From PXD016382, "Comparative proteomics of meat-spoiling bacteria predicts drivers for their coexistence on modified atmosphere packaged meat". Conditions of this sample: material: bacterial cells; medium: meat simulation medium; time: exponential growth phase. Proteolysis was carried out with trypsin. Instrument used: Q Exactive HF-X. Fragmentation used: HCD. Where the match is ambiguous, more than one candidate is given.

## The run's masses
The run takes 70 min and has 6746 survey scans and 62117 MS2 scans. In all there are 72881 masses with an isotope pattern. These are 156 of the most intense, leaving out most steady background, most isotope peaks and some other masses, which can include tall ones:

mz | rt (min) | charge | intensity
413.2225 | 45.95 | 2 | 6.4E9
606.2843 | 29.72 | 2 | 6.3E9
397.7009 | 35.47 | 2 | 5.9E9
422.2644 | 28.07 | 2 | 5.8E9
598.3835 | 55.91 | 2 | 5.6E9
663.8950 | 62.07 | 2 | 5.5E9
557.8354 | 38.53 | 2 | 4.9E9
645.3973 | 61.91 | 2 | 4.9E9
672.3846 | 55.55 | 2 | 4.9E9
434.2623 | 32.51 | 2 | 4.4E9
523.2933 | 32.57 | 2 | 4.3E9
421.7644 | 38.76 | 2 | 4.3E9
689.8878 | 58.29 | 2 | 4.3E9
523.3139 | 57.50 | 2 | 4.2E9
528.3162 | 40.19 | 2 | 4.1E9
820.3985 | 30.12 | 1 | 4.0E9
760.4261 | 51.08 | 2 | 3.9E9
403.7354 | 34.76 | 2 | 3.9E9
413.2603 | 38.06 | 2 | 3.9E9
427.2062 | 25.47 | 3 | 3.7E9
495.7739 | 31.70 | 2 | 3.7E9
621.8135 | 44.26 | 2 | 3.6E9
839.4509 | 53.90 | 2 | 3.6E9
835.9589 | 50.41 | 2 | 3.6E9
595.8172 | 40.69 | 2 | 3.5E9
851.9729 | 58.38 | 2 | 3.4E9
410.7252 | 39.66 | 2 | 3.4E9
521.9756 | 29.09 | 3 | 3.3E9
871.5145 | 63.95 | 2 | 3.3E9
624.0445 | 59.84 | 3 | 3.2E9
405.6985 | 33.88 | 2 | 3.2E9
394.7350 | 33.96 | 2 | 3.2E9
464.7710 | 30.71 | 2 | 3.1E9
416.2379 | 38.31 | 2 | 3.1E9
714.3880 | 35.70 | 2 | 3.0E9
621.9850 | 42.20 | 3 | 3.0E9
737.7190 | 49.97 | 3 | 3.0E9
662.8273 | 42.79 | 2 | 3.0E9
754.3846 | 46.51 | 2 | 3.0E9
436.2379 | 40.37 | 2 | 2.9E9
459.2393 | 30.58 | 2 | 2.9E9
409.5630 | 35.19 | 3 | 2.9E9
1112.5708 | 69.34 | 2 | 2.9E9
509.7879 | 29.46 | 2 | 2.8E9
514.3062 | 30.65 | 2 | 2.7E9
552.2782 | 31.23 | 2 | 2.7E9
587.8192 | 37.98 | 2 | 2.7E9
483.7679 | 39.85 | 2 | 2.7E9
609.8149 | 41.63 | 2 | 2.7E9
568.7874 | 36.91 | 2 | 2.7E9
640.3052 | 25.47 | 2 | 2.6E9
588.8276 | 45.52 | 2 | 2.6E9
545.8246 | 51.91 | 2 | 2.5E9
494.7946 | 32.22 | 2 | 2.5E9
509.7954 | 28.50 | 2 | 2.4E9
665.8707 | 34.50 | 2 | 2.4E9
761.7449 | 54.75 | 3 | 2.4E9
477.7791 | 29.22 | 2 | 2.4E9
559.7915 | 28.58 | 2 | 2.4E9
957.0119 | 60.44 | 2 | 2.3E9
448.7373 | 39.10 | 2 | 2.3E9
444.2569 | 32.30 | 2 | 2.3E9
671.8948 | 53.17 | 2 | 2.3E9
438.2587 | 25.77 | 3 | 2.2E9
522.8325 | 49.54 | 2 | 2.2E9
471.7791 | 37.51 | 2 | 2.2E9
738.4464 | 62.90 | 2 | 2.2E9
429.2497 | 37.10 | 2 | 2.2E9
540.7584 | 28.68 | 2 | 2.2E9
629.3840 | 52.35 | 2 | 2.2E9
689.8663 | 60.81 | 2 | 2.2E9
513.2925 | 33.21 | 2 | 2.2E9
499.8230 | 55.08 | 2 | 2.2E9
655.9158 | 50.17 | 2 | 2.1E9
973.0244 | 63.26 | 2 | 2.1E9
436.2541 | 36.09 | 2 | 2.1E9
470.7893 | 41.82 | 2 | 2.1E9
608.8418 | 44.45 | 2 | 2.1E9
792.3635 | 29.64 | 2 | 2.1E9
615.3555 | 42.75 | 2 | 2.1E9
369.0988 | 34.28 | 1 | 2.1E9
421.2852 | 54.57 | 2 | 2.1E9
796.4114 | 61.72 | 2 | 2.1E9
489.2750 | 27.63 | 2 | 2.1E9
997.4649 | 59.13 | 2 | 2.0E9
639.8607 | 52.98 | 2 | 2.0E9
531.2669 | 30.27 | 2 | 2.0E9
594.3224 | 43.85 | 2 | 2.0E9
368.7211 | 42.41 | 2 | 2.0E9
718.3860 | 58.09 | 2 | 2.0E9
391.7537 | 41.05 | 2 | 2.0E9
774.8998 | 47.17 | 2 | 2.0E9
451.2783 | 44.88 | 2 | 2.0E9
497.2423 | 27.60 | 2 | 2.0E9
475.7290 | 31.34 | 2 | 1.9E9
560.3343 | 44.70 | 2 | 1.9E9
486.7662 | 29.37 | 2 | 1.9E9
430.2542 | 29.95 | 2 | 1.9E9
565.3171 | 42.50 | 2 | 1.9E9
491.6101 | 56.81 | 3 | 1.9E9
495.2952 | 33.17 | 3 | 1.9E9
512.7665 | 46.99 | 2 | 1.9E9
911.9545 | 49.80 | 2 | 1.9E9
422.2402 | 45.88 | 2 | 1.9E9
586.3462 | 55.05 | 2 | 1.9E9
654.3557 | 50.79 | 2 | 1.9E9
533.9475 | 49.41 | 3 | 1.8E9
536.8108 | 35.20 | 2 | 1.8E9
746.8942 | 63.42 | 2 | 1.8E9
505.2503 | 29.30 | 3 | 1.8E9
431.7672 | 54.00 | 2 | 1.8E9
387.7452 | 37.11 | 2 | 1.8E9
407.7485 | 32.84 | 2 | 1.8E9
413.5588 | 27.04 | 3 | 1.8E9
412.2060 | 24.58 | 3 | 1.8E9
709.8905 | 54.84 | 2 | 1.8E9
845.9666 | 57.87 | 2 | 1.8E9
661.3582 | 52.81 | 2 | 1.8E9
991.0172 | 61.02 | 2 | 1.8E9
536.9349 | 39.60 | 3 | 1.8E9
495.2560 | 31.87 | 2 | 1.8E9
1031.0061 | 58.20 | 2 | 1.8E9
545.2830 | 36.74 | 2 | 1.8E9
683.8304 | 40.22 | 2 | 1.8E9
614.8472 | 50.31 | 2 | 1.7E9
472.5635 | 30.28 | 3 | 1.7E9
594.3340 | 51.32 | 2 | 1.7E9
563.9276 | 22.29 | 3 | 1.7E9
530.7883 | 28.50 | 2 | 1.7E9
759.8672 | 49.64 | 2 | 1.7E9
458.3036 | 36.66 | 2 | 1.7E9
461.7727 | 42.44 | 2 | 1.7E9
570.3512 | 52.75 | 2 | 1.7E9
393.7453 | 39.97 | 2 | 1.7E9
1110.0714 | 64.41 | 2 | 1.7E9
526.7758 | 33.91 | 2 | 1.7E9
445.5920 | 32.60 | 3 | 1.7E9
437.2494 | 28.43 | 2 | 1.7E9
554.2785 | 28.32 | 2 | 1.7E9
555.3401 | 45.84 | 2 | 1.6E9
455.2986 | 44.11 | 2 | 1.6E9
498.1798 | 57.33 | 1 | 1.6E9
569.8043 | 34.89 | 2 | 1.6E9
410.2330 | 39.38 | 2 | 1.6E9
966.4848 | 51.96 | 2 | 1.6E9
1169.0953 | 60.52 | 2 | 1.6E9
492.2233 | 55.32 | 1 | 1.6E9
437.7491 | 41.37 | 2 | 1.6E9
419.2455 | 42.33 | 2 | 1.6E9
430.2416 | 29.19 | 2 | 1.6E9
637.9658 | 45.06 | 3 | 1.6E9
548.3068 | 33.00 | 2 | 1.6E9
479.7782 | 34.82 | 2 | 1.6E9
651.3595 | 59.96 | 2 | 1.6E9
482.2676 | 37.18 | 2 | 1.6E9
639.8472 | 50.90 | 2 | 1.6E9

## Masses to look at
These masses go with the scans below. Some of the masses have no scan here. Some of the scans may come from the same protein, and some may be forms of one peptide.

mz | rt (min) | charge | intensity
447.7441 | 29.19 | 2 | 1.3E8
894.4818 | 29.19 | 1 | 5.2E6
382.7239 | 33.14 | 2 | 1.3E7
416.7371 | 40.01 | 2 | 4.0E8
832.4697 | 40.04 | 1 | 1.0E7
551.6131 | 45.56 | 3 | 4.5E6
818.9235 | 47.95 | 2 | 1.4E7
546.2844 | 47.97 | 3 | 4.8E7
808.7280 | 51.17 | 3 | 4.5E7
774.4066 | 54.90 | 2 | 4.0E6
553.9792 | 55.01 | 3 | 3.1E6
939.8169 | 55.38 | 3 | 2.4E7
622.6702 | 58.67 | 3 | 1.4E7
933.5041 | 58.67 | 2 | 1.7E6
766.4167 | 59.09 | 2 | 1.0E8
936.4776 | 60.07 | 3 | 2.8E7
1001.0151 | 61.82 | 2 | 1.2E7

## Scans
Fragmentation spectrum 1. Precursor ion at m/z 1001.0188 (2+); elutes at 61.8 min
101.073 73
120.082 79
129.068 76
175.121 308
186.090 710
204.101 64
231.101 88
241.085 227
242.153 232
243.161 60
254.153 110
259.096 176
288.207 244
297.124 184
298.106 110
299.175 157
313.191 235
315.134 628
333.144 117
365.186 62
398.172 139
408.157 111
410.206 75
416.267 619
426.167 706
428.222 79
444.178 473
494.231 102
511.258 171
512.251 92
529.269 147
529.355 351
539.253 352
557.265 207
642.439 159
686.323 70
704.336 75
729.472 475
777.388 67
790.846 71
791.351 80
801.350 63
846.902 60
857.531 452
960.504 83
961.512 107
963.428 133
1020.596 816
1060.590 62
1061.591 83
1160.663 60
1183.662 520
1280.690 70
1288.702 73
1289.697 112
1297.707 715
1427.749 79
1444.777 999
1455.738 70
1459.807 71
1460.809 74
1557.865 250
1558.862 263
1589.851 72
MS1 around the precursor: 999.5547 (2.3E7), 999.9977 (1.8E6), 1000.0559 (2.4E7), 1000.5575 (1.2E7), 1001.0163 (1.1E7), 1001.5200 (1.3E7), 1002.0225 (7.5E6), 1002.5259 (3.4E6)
Peak identities: 175.121 y1 +R | 288.207 y2 +L | 416.267 y3 +Q | 529.355 y4 +I | 642.439 y5 +L | 729.472 y6 +S | 857.531 y7 +Q | 1020.596 y8 +Y | 1183.662 y9 +Y | 1297.707 y10 +N | 1444.777 y11 +F | 1557.865 y12 +I | 259.096 b2 +EE | 444.178 b4 +GQ | 557.265 b5 +I | 704.336 b6 +F | 1280.690 y10-NH3 | 1427.749 y11-NH3 | 241.085 b2-H2O | 298.106 b3-H2O | 426.167 b4-H2O | 539.253 b5-H2O | 686.323 b6-H2O | 801.350 b7-NH3 | 963.428 b8-H2O | 231.101 a2 | 529.269 a5 | 186.090 int GQ | 242.153 int QI | 297.124 int EGQ-H2O | 299.175 int GQI | 315.134 int EGQ | 428.222 int EGQI | 101.073 Imm-Q | 120.082 Imm-F | 1558.862 y12 isotope
Likeliest peptide: EEGQIFNYYQSLIQLR (0.99)
Source protein: Alpha,alpha-phosphotrehalase (treC, A0A7Z8D0K5)

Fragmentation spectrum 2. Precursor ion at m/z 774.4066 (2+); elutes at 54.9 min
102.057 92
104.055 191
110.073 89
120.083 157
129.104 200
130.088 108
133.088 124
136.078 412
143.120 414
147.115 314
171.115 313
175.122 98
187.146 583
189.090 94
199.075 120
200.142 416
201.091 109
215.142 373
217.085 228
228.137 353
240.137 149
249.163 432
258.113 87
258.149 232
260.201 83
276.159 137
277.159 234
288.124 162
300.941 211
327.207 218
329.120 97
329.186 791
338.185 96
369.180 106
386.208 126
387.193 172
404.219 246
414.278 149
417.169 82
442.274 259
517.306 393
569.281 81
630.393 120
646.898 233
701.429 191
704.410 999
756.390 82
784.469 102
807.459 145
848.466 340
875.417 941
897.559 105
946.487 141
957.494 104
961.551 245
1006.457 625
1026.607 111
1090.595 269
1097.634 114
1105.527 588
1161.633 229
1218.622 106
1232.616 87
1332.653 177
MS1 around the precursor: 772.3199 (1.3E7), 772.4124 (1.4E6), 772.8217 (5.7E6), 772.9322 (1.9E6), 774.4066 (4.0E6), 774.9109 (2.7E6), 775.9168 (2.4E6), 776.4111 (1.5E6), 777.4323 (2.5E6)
Peak identities: 147.115 y1 +K | 276.159 y2 +E | 404.219 y3 +Q | 517.306 y4 +I | 630.393 y5 +I | 701.429 y6 +A | 848.466 y7 +M[Oxidation] | 961.551 y8 +I | 1090.595 y9 +E | 1161.633 y10 +A | 171.115 b2 +GL | 258.149 b3 +S | 387.193 b4 +E | 129.104 y1-H2O | 130.088 y1-NH3 | 386.208 y3-H2O | 784.469 y7-CH4SO | 1097.634 y10-CH4SO | 240.137 b3-H2O | 369.180 b4-H2O | 143.120 a2 | 288.124 int SEA | 417.169 int SEAE | 102.057 Imm-E | 104.055 Imm-M
Likeliest peptide: GLSEAEIM[Oxidation]AIIQEK (0.90)
Source protein: Alpha,alpha-phosphotrehalase (treC, A0A7Z8D0K5)
Another precursor seems to contribute: TINIVMPYYGYGR [z=2] - 175.122 y1 | 215.142 b2 | 329.186 b3 | 442.274 b4 | 875.417 y7 | 1006.457 y8 | 1105.527 y9 | 1218.622 y10 | 1332.653 y11

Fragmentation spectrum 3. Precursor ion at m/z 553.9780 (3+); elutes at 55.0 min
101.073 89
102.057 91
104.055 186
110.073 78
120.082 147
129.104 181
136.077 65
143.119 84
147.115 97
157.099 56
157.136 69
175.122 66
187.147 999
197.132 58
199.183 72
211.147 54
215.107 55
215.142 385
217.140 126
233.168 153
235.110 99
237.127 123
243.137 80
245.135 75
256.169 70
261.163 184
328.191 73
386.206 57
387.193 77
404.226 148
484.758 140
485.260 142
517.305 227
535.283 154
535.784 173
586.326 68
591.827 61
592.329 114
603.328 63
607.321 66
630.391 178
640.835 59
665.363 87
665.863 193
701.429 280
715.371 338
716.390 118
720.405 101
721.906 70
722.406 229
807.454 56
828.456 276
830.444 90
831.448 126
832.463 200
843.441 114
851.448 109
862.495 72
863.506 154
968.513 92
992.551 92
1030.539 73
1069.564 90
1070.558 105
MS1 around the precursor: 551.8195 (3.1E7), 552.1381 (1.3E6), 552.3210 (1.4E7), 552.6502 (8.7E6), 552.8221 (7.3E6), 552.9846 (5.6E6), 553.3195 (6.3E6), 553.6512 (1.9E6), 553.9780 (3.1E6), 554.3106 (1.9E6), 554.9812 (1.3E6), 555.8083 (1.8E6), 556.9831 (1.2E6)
Relative to scan 2, the neutral mass is about 112.11 Da heavier. Shared peaks include that scan's y1, y4, y5 and y6.
Peak identities: 147.115 y1 +K | 517.305 y4 +IQE | 630.391 y5 +I | 701.429 y6 +A | 832.463 y7 +M | 586.326 b6 | 715.371 b7 +E | 828.456 b8 +I | 1030.539 b10 +MA | 129.104 y1-H2O | 386.206 y3-H2O | 387.193 y3-NH3 | 101.073 Imm-Q | 102.057 Imm-E | 104.055 Imm-M
Likeliest peptide: KGLSEAEIMAIIQEK (0.99)
Source protein: Alpha,alpha-phosphotrehalase (treC, A0A7Z8D0K5)
Another precursor seems to contribute: GVVMILTDMK [z=2] - 157.099 b2 | 256.169 b3 | 607.321 y5 | 720.405 y6 | 851.448 y7

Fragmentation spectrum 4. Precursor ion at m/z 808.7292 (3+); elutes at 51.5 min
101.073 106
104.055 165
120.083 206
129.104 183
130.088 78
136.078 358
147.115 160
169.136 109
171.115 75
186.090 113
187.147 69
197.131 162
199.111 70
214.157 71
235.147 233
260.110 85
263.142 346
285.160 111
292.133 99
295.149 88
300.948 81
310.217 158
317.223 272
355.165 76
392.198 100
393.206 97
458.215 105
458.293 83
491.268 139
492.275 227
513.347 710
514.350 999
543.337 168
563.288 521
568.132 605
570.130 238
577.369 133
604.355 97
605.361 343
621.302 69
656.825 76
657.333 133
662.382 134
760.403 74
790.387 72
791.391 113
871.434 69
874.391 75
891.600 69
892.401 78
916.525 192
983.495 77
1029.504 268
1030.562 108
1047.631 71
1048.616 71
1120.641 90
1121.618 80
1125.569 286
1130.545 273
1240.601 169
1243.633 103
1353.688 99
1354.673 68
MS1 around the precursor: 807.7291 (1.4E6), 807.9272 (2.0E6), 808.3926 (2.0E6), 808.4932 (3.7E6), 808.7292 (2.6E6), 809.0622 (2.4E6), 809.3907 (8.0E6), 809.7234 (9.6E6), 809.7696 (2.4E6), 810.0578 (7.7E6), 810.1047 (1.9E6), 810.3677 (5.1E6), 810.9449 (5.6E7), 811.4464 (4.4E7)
Peak identities: 147.115 y1 +K | 543.337 y4 +PWL | 1120.641 y10 | 983.495 y17 2+ | 199.111 b2 +TP | 458.215 b4 +MQ | 129.104 y1-H2O | 130.088 y1-NH3 | 171.115 a2 | 101.073 Imm-Q | 104.055 Imm-M | 120.083 Imm-F
Likeliest peptide: TPMQWDETENAGFSTGKPWLK via the M+1 peak (0.90)
Source protein: Alpha,alpha-phosphotrehalase (treC, A0A7Z8D0K5)

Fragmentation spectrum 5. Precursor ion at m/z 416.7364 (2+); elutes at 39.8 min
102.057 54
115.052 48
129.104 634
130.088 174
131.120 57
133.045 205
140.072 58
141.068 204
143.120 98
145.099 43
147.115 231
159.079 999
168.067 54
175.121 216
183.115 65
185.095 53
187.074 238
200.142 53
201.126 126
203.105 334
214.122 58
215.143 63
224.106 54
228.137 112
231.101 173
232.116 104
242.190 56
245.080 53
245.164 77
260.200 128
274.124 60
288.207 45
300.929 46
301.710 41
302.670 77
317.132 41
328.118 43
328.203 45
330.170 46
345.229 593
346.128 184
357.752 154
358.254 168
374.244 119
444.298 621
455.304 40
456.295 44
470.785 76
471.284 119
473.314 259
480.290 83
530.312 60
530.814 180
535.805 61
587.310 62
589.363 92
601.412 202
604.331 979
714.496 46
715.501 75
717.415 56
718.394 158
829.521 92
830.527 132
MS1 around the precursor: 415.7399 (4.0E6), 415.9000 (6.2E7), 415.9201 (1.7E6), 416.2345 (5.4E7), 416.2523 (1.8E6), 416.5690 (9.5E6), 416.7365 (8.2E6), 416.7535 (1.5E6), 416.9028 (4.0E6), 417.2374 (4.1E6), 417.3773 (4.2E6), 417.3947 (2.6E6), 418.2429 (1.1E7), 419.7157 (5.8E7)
Peak identities: 175.121 y1 +R | 288.207 y2 +I | 345.229 y3 +G | 444.298 y4 +V | 604.331 y5 +C[Carbamidomethyl] | 302.670 y5 2+ | 717.415 y6 +L | 115.052 b2 +GG | 228.137 b3 +L | 328.203 y3-NH3 | 587.310 y5-NH3 | 200.142 a3 | 317.132 int C[Carbamidomethyl]VG | 133.045 Imm-C(cam)
Likeliest peptide: GGLC[Carbamidomethyl]VGIR via the M+1 peak (0.90)
Source protein: ATP-dependent 6-phosphofructokinase (pfkA, A0A2R8A0G9)

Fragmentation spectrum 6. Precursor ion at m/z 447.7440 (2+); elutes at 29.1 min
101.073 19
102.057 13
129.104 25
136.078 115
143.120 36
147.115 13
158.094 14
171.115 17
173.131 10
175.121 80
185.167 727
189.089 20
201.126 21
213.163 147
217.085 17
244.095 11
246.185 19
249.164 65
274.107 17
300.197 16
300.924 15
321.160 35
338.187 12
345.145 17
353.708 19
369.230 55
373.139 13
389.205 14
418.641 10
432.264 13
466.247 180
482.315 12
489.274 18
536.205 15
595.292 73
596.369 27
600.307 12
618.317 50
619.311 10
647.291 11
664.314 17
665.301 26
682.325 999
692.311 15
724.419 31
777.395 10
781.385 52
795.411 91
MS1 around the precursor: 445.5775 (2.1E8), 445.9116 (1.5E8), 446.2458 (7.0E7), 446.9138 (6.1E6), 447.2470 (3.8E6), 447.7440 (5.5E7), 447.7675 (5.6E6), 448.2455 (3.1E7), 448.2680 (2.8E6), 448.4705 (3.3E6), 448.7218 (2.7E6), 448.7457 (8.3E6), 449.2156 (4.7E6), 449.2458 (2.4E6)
Peak identities: 175.121 y1 +R | 338.187 y2 +Y | 466.247 y4 +GA | 595.292 y5 +E | 682.325 y6 +S | 795.411 y7 +I | 213.163 b2 +VI | 300.197 b3 +S | 158.094 y1-NH3 | 321.160 y2-NH3 | 664.314 y6-H2O | 665.301 y6-NH3 | 777.395 y7-H2O | 389.205 y7-H2O 2+ | 185.167 a2 | 173.131 int IS-CO | 189.089 int SE-CO | 201.126 int IS | 217.085 int SE | 274.107 int SEG | 345.145 int SEGA | 102.057 Imm-E | 136.078 Imm-Y
Likeliest peptide: VISEGAYR (0.99)
Source protein: Alpha,alpha-phosphotrehalase (treC, A0A7Z8D0K5)

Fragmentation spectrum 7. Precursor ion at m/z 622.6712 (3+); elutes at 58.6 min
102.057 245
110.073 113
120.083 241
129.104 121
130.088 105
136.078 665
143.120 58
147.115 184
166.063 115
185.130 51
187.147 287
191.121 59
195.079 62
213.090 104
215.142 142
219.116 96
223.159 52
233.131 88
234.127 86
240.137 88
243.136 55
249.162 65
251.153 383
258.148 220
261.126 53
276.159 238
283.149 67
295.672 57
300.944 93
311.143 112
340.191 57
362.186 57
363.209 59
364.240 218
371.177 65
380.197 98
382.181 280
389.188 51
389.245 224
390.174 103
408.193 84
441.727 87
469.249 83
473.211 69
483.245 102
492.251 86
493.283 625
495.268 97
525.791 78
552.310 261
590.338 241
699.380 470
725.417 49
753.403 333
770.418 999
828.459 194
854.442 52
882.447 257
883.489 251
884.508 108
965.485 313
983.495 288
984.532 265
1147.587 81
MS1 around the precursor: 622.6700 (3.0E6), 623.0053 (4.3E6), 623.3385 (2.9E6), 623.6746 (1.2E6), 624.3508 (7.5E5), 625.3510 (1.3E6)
Peak identities: 147.115 y1 +K | 276.159 y2 +E | 389.245 y3 +I | 552.310 y4 +Y | 699.380 y5 +F | 770.418 y6 +A | 251.153 b2 +IH | 364.240 b3 +L | 493.283 b4 +E | 590.338 b5 +P | 295.672 b5 2+ | 753.403 b6 +Y | 882.447 b7 +E | 441.727 b7 2+ | 983.495 b8 +T | 492.251 b8 2+ | 129.104 y1-H2O | 130.088 y1-NH3 | 258.148 y2-H2O | 965.485 b8-H2O | 483.245 b8-H2O 2+ | 223.159 a2 | 185.130 int IA | 187.147 int TI-CO | 191.121 int AF-CO | 215.142 int TI | 219.116 int AF | 233.131 int PY-CO | 243.136 int LE | 261.126 int PY | 283.149 int FY-CO | 311.143 int FY | 340.191 int LEP | 362.186 int HLE-H2O | 380.197 int HLE | 382.181 int AFY | 390.174 int EPY | 495.268 int IAFY | 102.057 Imm-E | 110.073 Imm-H | 120.083 Imm-F | 136.078 Imm-Y
Likeliest peptide: IHLEPYETIAFYIEK (0.99)
Source protein: Alpha,alpha-phosphotrehalase (treC, A0A7Z8D0K5)

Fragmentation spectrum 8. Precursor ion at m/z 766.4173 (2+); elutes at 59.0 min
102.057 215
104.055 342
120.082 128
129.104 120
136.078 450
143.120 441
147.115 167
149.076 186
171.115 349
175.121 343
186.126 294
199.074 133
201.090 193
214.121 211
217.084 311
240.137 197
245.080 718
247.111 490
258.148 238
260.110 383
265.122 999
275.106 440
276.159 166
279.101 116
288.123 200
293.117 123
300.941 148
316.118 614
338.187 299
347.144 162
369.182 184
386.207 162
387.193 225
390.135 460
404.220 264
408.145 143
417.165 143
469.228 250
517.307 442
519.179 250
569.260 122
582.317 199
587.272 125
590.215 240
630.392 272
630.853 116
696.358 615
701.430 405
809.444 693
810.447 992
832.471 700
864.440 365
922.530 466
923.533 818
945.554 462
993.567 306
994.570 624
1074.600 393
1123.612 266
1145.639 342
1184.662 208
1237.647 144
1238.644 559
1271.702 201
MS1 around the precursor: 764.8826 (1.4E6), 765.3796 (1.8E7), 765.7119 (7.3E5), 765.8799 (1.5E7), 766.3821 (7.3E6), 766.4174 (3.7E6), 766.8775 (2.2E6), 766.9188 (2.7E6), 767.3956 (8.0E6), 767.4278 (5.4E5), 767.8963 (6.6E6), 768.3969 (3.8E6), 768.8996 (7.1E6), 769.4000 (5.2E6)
Relative to scan 2, the neutral mass is about 15.98 Da lighter. Recurring here: that scan's b3, b4, y1, y2, y3, y4, y5 and y6. Moved by the same mass: scan 2's y7 to 832.471, y8 to 945.554, y9 to 1074.600, y10 to 1145.639.
Peak identities: 147.115 y1 +K | 276.159 y2 +E | 404.220 y3 +Q | 517.307 y4 +I | 630.392 y5 +I | 701.430 y6 +A | 832.471 y7 +M | 945.554 y8 +I | 1074.600 y9 +E | 1145.639 y10 +A | 171.115 b2 +GL | 258.148 b3 +S | 387.193 b4 +E | 587.272 b6 +AE | 129.104 y1-H2O | 386.207 y3-H2O | 240.137 b3-H2O | 369.182 b4-H2O | 569.260 b6-H2O | 143.120 a2 | 288.123 int SEA | 417.165 int SEAE | 102.057 Imm-E | 104.055 Imm-M
Likeliest peptide: GLSEAEIMAIIQEK (0.99)
Source protein: Alpha,alpha-phosphotrehalase (treC, A0A7Z8D0K5)
Another precursor seems to contribute: EYDEALLNLMYR [z=2] - 175.121 y1 | 293.117 b2 | 338.187 y2 | 408.145 b3 | 469.228 y3 | 582.317 y4 | 696.358 y5 | 809.444 y6 | 922.530 y7 | 993.567 y8 | 1237.647 y10

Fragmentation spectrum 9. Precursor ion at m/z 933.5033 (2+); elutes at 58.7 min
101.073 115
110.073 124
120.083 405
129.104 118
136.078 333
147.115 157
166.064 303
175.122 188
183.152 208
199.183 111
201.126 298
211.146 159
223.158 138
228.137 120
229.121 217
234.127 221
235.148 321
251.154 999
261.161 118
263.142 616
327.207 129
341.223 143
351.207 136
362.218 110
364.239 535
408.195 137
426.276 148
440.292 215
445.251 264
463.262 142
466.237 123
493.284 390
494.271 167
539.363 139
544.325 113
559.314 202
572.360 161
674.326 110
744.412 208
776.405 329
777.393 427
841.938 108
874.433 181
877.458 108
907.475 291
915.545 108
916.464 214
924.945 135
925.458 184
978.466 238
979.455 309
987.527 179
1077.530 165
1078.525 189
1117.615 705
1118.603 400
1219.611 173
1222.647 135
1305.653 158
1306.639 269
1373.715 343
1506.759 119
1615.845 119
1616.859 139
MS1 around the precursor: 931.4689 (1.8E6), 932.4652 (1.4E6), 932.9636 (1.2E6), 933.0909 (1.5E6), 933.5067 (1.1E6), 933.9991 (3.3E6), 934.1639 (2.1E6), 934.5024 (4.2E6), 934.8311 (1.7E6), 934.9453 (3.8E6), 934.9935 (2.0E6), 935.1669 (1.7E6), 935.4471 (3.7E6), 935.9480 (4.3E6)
The same neutral mass as scan 7, in a different charge state and at about the same time. Recurring here: that scan's b2, b3, b4 and y1.
Peak identities: 147.115 y1 +K | 1373.715 y11 | 1615.845 y13 +LE | 251.154 b2 +IH | 364.239 b3 +L | 493.284 b4 +E | 129.104 y1-H2O | 223.158 a2 | 110.073 Imm-H | 120.083 Imm-F | 136.078 Imm-Y | 1616.859 y13 isotope
Likeliest peptide: IHLEPYETIAFYIEK (0.90)
Source protein: Alpha,alpha-phosphotrehalase (treC, A0A7Z8D0K5)
Another precursor seems to contribute: VYVTVDLVSDPVDNGFK [z=2] - 263.142 b2 | 351.207 y3 | 463.262 b4 | 776.405 y7 | 978.466 y9 | 1077.530 y10 | 1305.653 y12

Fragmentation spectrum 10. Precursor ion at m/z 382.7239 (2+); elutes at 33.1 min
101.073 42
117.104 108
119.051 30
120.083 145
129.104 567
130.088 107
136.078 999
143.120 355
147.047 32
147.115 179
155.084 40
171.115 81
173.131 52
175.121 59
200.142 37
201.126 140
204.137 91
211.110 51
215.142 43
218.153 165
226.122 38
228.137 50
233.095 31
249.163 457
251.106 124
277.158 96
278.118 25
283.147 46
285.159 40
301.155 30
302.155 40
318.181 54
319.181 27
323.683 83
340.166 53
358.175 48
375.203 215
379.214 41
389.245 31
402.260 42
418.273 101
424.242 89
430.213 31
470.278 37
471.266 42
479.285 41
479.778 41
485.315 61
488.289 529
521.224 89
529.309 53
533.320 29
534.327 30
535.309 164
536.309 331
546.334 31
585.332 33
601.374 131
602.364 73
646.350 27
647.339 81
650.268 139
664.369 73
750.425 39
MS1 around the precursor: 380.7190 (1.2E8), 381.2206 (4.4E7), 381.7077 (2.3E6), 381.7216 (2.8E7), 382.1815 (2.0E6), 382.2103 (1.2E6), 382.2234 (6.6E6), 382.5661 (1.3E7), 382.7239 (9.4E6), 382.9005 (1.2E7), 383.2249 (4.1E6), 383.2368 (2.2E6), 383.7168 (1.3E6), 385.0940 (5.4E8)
Peak identities: 147.115 y1 +K | 204.137 y2 +G | 318.181 y3 +N | 375.203 y4 +G | 488.289 y5 +I | 601.374 y6 +L | 277.158 b2 +YL | 129.104 y1-H2O | 130.088 y1-NH3 | 301.155 y3-NH3 | 358.175 y4-NH3 | 471.266 y5-NH3 | 249.163 a2 | 143.120 int IG-CO | 171.115 int IG | 285.159 int IGN | 136.078 Imm-Y
Likeliest peptide: YLIGNGK (0.98)
Source protein: Alpha,alpha-phosphotrehalase (treC, A0A7Z8D0K5)

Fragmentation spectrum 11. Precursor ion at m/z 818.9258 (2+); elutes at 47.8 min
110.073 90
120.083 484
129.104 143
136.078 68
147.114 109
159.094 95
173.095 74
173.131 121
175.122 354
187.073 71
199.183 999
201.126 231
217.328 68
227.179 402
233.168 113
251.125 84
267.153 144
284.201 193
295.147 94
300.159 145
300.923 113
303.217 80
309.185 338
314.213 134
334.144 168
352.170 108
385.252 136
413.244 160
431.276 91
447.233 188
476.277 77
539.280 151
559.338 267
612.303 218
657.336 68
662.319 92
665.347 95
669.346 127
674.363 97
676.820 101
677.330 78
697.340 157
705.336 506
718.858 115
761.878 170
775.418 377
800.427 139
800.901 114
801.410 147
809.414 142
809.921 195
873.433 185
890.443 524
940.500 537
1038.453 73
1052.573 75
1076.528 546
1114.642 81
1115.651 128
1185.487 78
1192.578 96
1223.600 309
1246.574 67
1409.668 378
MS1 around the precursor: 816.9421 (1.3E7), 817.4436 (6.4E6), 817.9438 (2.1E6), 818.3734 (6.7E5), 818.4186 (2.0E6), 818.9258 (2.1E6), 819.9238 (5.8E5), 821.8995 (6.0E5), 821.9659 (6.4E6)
Peak identities: 175.122 y1 +R | 657.336 y5 | 940.500 y8 +PSV | 539.280 y9 2+ +H | 1192.578 y10 +D | 662.319 y11 2+ +M | 718.858 y12 2+ +L | 775.418 y13 2+ +L | 201.126 b2 +SL | 314.213 b3 +L | 697.340 b6 +MDH | 173.131 a2 | 669.346 a6 | 809.921 precursor-H2O 2+ | 110.073 Imm-H | 136.078 Imm-Y
Likeliest peptide: SLLMDHPSVYGYVR (0.95)
Source protein: Alpha,alpha-phosphotrehalase (treC, A0A7Z8D0K5)
Another precursor seems to contribute: LIGEFWDTDQQKR [z=2] - 227.179 b2 | 284.201 b3 | 303.217 y2 | 413.244 b4 | 431.276 y3 | 559.338 y4 | 674.363 y5 | 890.443 y7 | 1076.528 y8 | 1223.600 y9 | 1409.668 y11

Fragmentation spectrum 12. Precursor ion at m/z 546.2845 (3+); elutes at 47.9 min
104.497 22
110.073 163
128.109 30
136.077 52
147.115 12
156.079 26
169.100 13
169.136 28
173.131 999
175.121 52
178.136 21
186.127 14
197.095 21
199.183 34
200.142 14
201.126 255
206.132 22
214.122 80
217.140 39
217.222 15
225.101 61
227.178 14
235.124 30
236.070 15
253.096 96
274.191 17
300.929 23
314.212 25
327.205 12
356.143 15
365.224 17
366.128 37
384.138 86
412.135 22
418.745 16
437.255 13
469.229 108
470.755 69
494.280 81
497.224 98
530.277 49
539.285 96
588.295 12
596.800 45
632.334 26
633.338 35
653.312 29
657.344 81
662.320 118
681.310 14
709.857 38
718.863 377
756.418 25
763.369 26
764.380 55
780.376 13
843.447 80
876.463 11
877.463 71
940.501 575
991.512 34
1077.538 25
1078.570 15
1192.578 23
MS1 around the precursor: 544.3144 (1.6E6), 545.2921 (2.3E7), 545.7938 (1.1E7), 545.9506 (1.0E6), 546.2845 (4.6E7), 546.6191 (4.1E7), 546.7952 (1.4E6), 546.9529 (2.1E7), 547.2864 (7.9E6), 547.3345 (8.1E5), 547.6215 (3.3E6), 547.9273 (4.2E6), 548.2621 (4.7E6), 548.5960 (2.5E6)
Same neutral mass as scan 11, in a different charge state and at about the same time. Shared peaks include scan 11's b2, b3, y1, y5, y8, y9 2+, y11 2+ and y12 2+.
Peak identities: 175.121 y1 +R | 274.191 y2 +V | 437.255 y3 +Y | 494.280 y4 +G | 657.344 y5 +Y | 756.418 y6 +V | 843.447 y7 +S | 940.501 y8 +P | 470.755 y8 2+ | 539.285 y9 2+ +H | 596.800 y10 2+ +D | 662.320 y11 2+ +M | 718.863 y12 2+ +L | 201.126 b2 +SL | 314.212 b3 +L | 530.277 y9-H2O 2+ | 653.312 y11-H2O 2+ | 709.857 y12-H2O 2+ | 173.131 a2 | 199.183 int LL-CO | 225.101 int DH-CO | 227.178 int LL | 235.124 int HP | 253.096 int DH | 384.138 int MDH | 497.224 int LMDH | 110.073 Imm-H | 136.077 Imm-Y
Likeliest peptide: SLLMDHPSVYGYVR (0.99)
Source protein: Alpha,alpha-phosphotrehalase (treC, A0A7Z8D0K5)

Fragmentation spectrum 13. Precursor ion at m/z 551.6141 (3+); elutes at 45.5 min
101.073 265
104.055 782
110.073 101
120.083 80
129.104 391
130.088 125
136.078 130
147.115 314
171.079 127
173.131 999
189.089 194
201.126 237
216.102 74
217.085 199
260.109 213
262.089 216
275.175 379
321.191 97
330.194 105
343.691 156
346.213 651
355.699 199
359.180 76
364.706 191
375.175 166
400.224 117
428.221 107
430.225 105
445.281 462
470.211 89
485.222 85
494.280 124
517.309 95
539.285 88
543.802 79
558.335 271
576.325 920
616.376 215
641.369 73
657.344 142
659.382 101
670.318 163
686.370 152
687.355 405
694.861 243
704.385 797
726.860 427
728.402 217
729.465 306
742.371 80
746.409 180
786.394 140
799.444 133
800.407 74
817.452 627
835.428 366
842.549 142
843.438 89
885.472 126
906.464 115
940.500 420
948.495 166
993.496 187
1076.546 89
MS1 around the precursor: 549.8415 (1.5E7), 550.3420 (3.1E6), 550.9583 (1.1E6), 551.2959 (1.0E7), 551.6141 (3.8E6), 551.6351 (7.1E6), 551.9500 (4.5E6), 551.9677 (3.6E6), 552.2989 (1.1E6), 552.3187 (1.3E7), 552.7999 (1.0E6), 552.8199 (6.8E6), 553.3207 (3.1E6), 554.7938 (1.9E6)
Against scan 11, the neutral mass is about 15.98 Da heavier. Recurring here: scan 11's b2, y5, y8 and y9 2+. Moved by the same mass, divided by the ion's charge: scan 11's y11 2+ to 670.318, y12 2+ to 726.860.
Peak identities: 494.280 y4 | 657.344 y5 +Y | 940.500 y8 +PSV | 539.285 y9 2+ +H | 670.318 y11 2+ +M[Oxidation]D | 726.860 y12 2+ +L | 201.126 b2 +SL | 694.861 y12-CH4SO 2+ | 173.131 a2 | 104.055 Imm-M | 110.073 Imm-H | 136.078 Imm-Y
Likeliest peptide: SLLM[Oxidation]DHPSVYGYVR (0.99)
Source protein: Alpha,alpha-phosphotrehalase (treC, A0A7Z8D0K5)
Another precursor seems to contribute: KTSQITSAMQMVAGAK [z=3] - 147.115 y1 | 275.175 y3 | 346.213 y4 | 445.281 y5 | 558.335 b5 | 576.325 y6 | 659.382 b6 | 704.385 y7 | 746.409 b7 | 817.452 b8 | 835.428 y8 | 906.464 y9 | 948.495 b9 | 993.496 y10

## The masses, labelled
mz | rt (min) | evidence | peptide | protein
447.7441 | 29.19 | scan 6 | VISEGAYR | treC
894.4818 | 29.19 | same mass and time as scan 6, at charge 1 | VISEGAYR | treC
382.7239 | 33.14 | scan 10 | YLIGNGK | treC
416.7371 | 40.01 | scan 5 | GGLC[Carbamidomethyl]VGIR via the M+1 peak | pfkA
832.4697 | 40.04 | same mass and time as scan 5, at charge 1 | GGLC[Carbamidomethyl]VGIR via the M+1 peak | pfkA
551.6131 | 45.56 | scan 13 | SLLM[Oxidation]DHPSVYGYVR | treC
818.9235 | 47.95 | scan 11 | SLLMDHPSVYGYVR | treC
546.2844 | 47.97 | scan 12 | SLLMDHPSVYGYVR | treC
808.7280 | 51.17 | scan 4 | TPMQWDETENAGFSTGKPWLK via the M+1 peak | treC
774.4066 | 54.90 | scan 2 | GLSEAEIM[Oxidation]AIIQEK | treC
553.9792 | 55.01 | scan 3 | KGLSEAEIMAIIQEK | treC
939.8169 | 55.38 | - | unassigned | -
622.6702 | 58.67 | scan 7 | IHLEPYETIAFYIEK | treC
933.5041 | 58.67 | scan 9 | IHLEPYETIAFYIEK | treC
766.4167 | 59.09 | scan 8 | GLSEAEIMAIIQEK | treC
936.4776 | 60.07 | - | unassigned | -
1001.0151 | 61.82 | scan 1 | EEGQIFNYYQSLIQLR | treC

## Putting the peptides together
- Scans 1, 2, 3, 4, 6, 7, 8, 9, 10, 11, 12 and 13: 8 peptides of Alpha,alpha-phosphotrehalase (treC, A0A7Z8D0K5). These scans cover residues 393-407, 414-434, 449-464, 469-490, 523-529 and 537-551 of its 551 residues.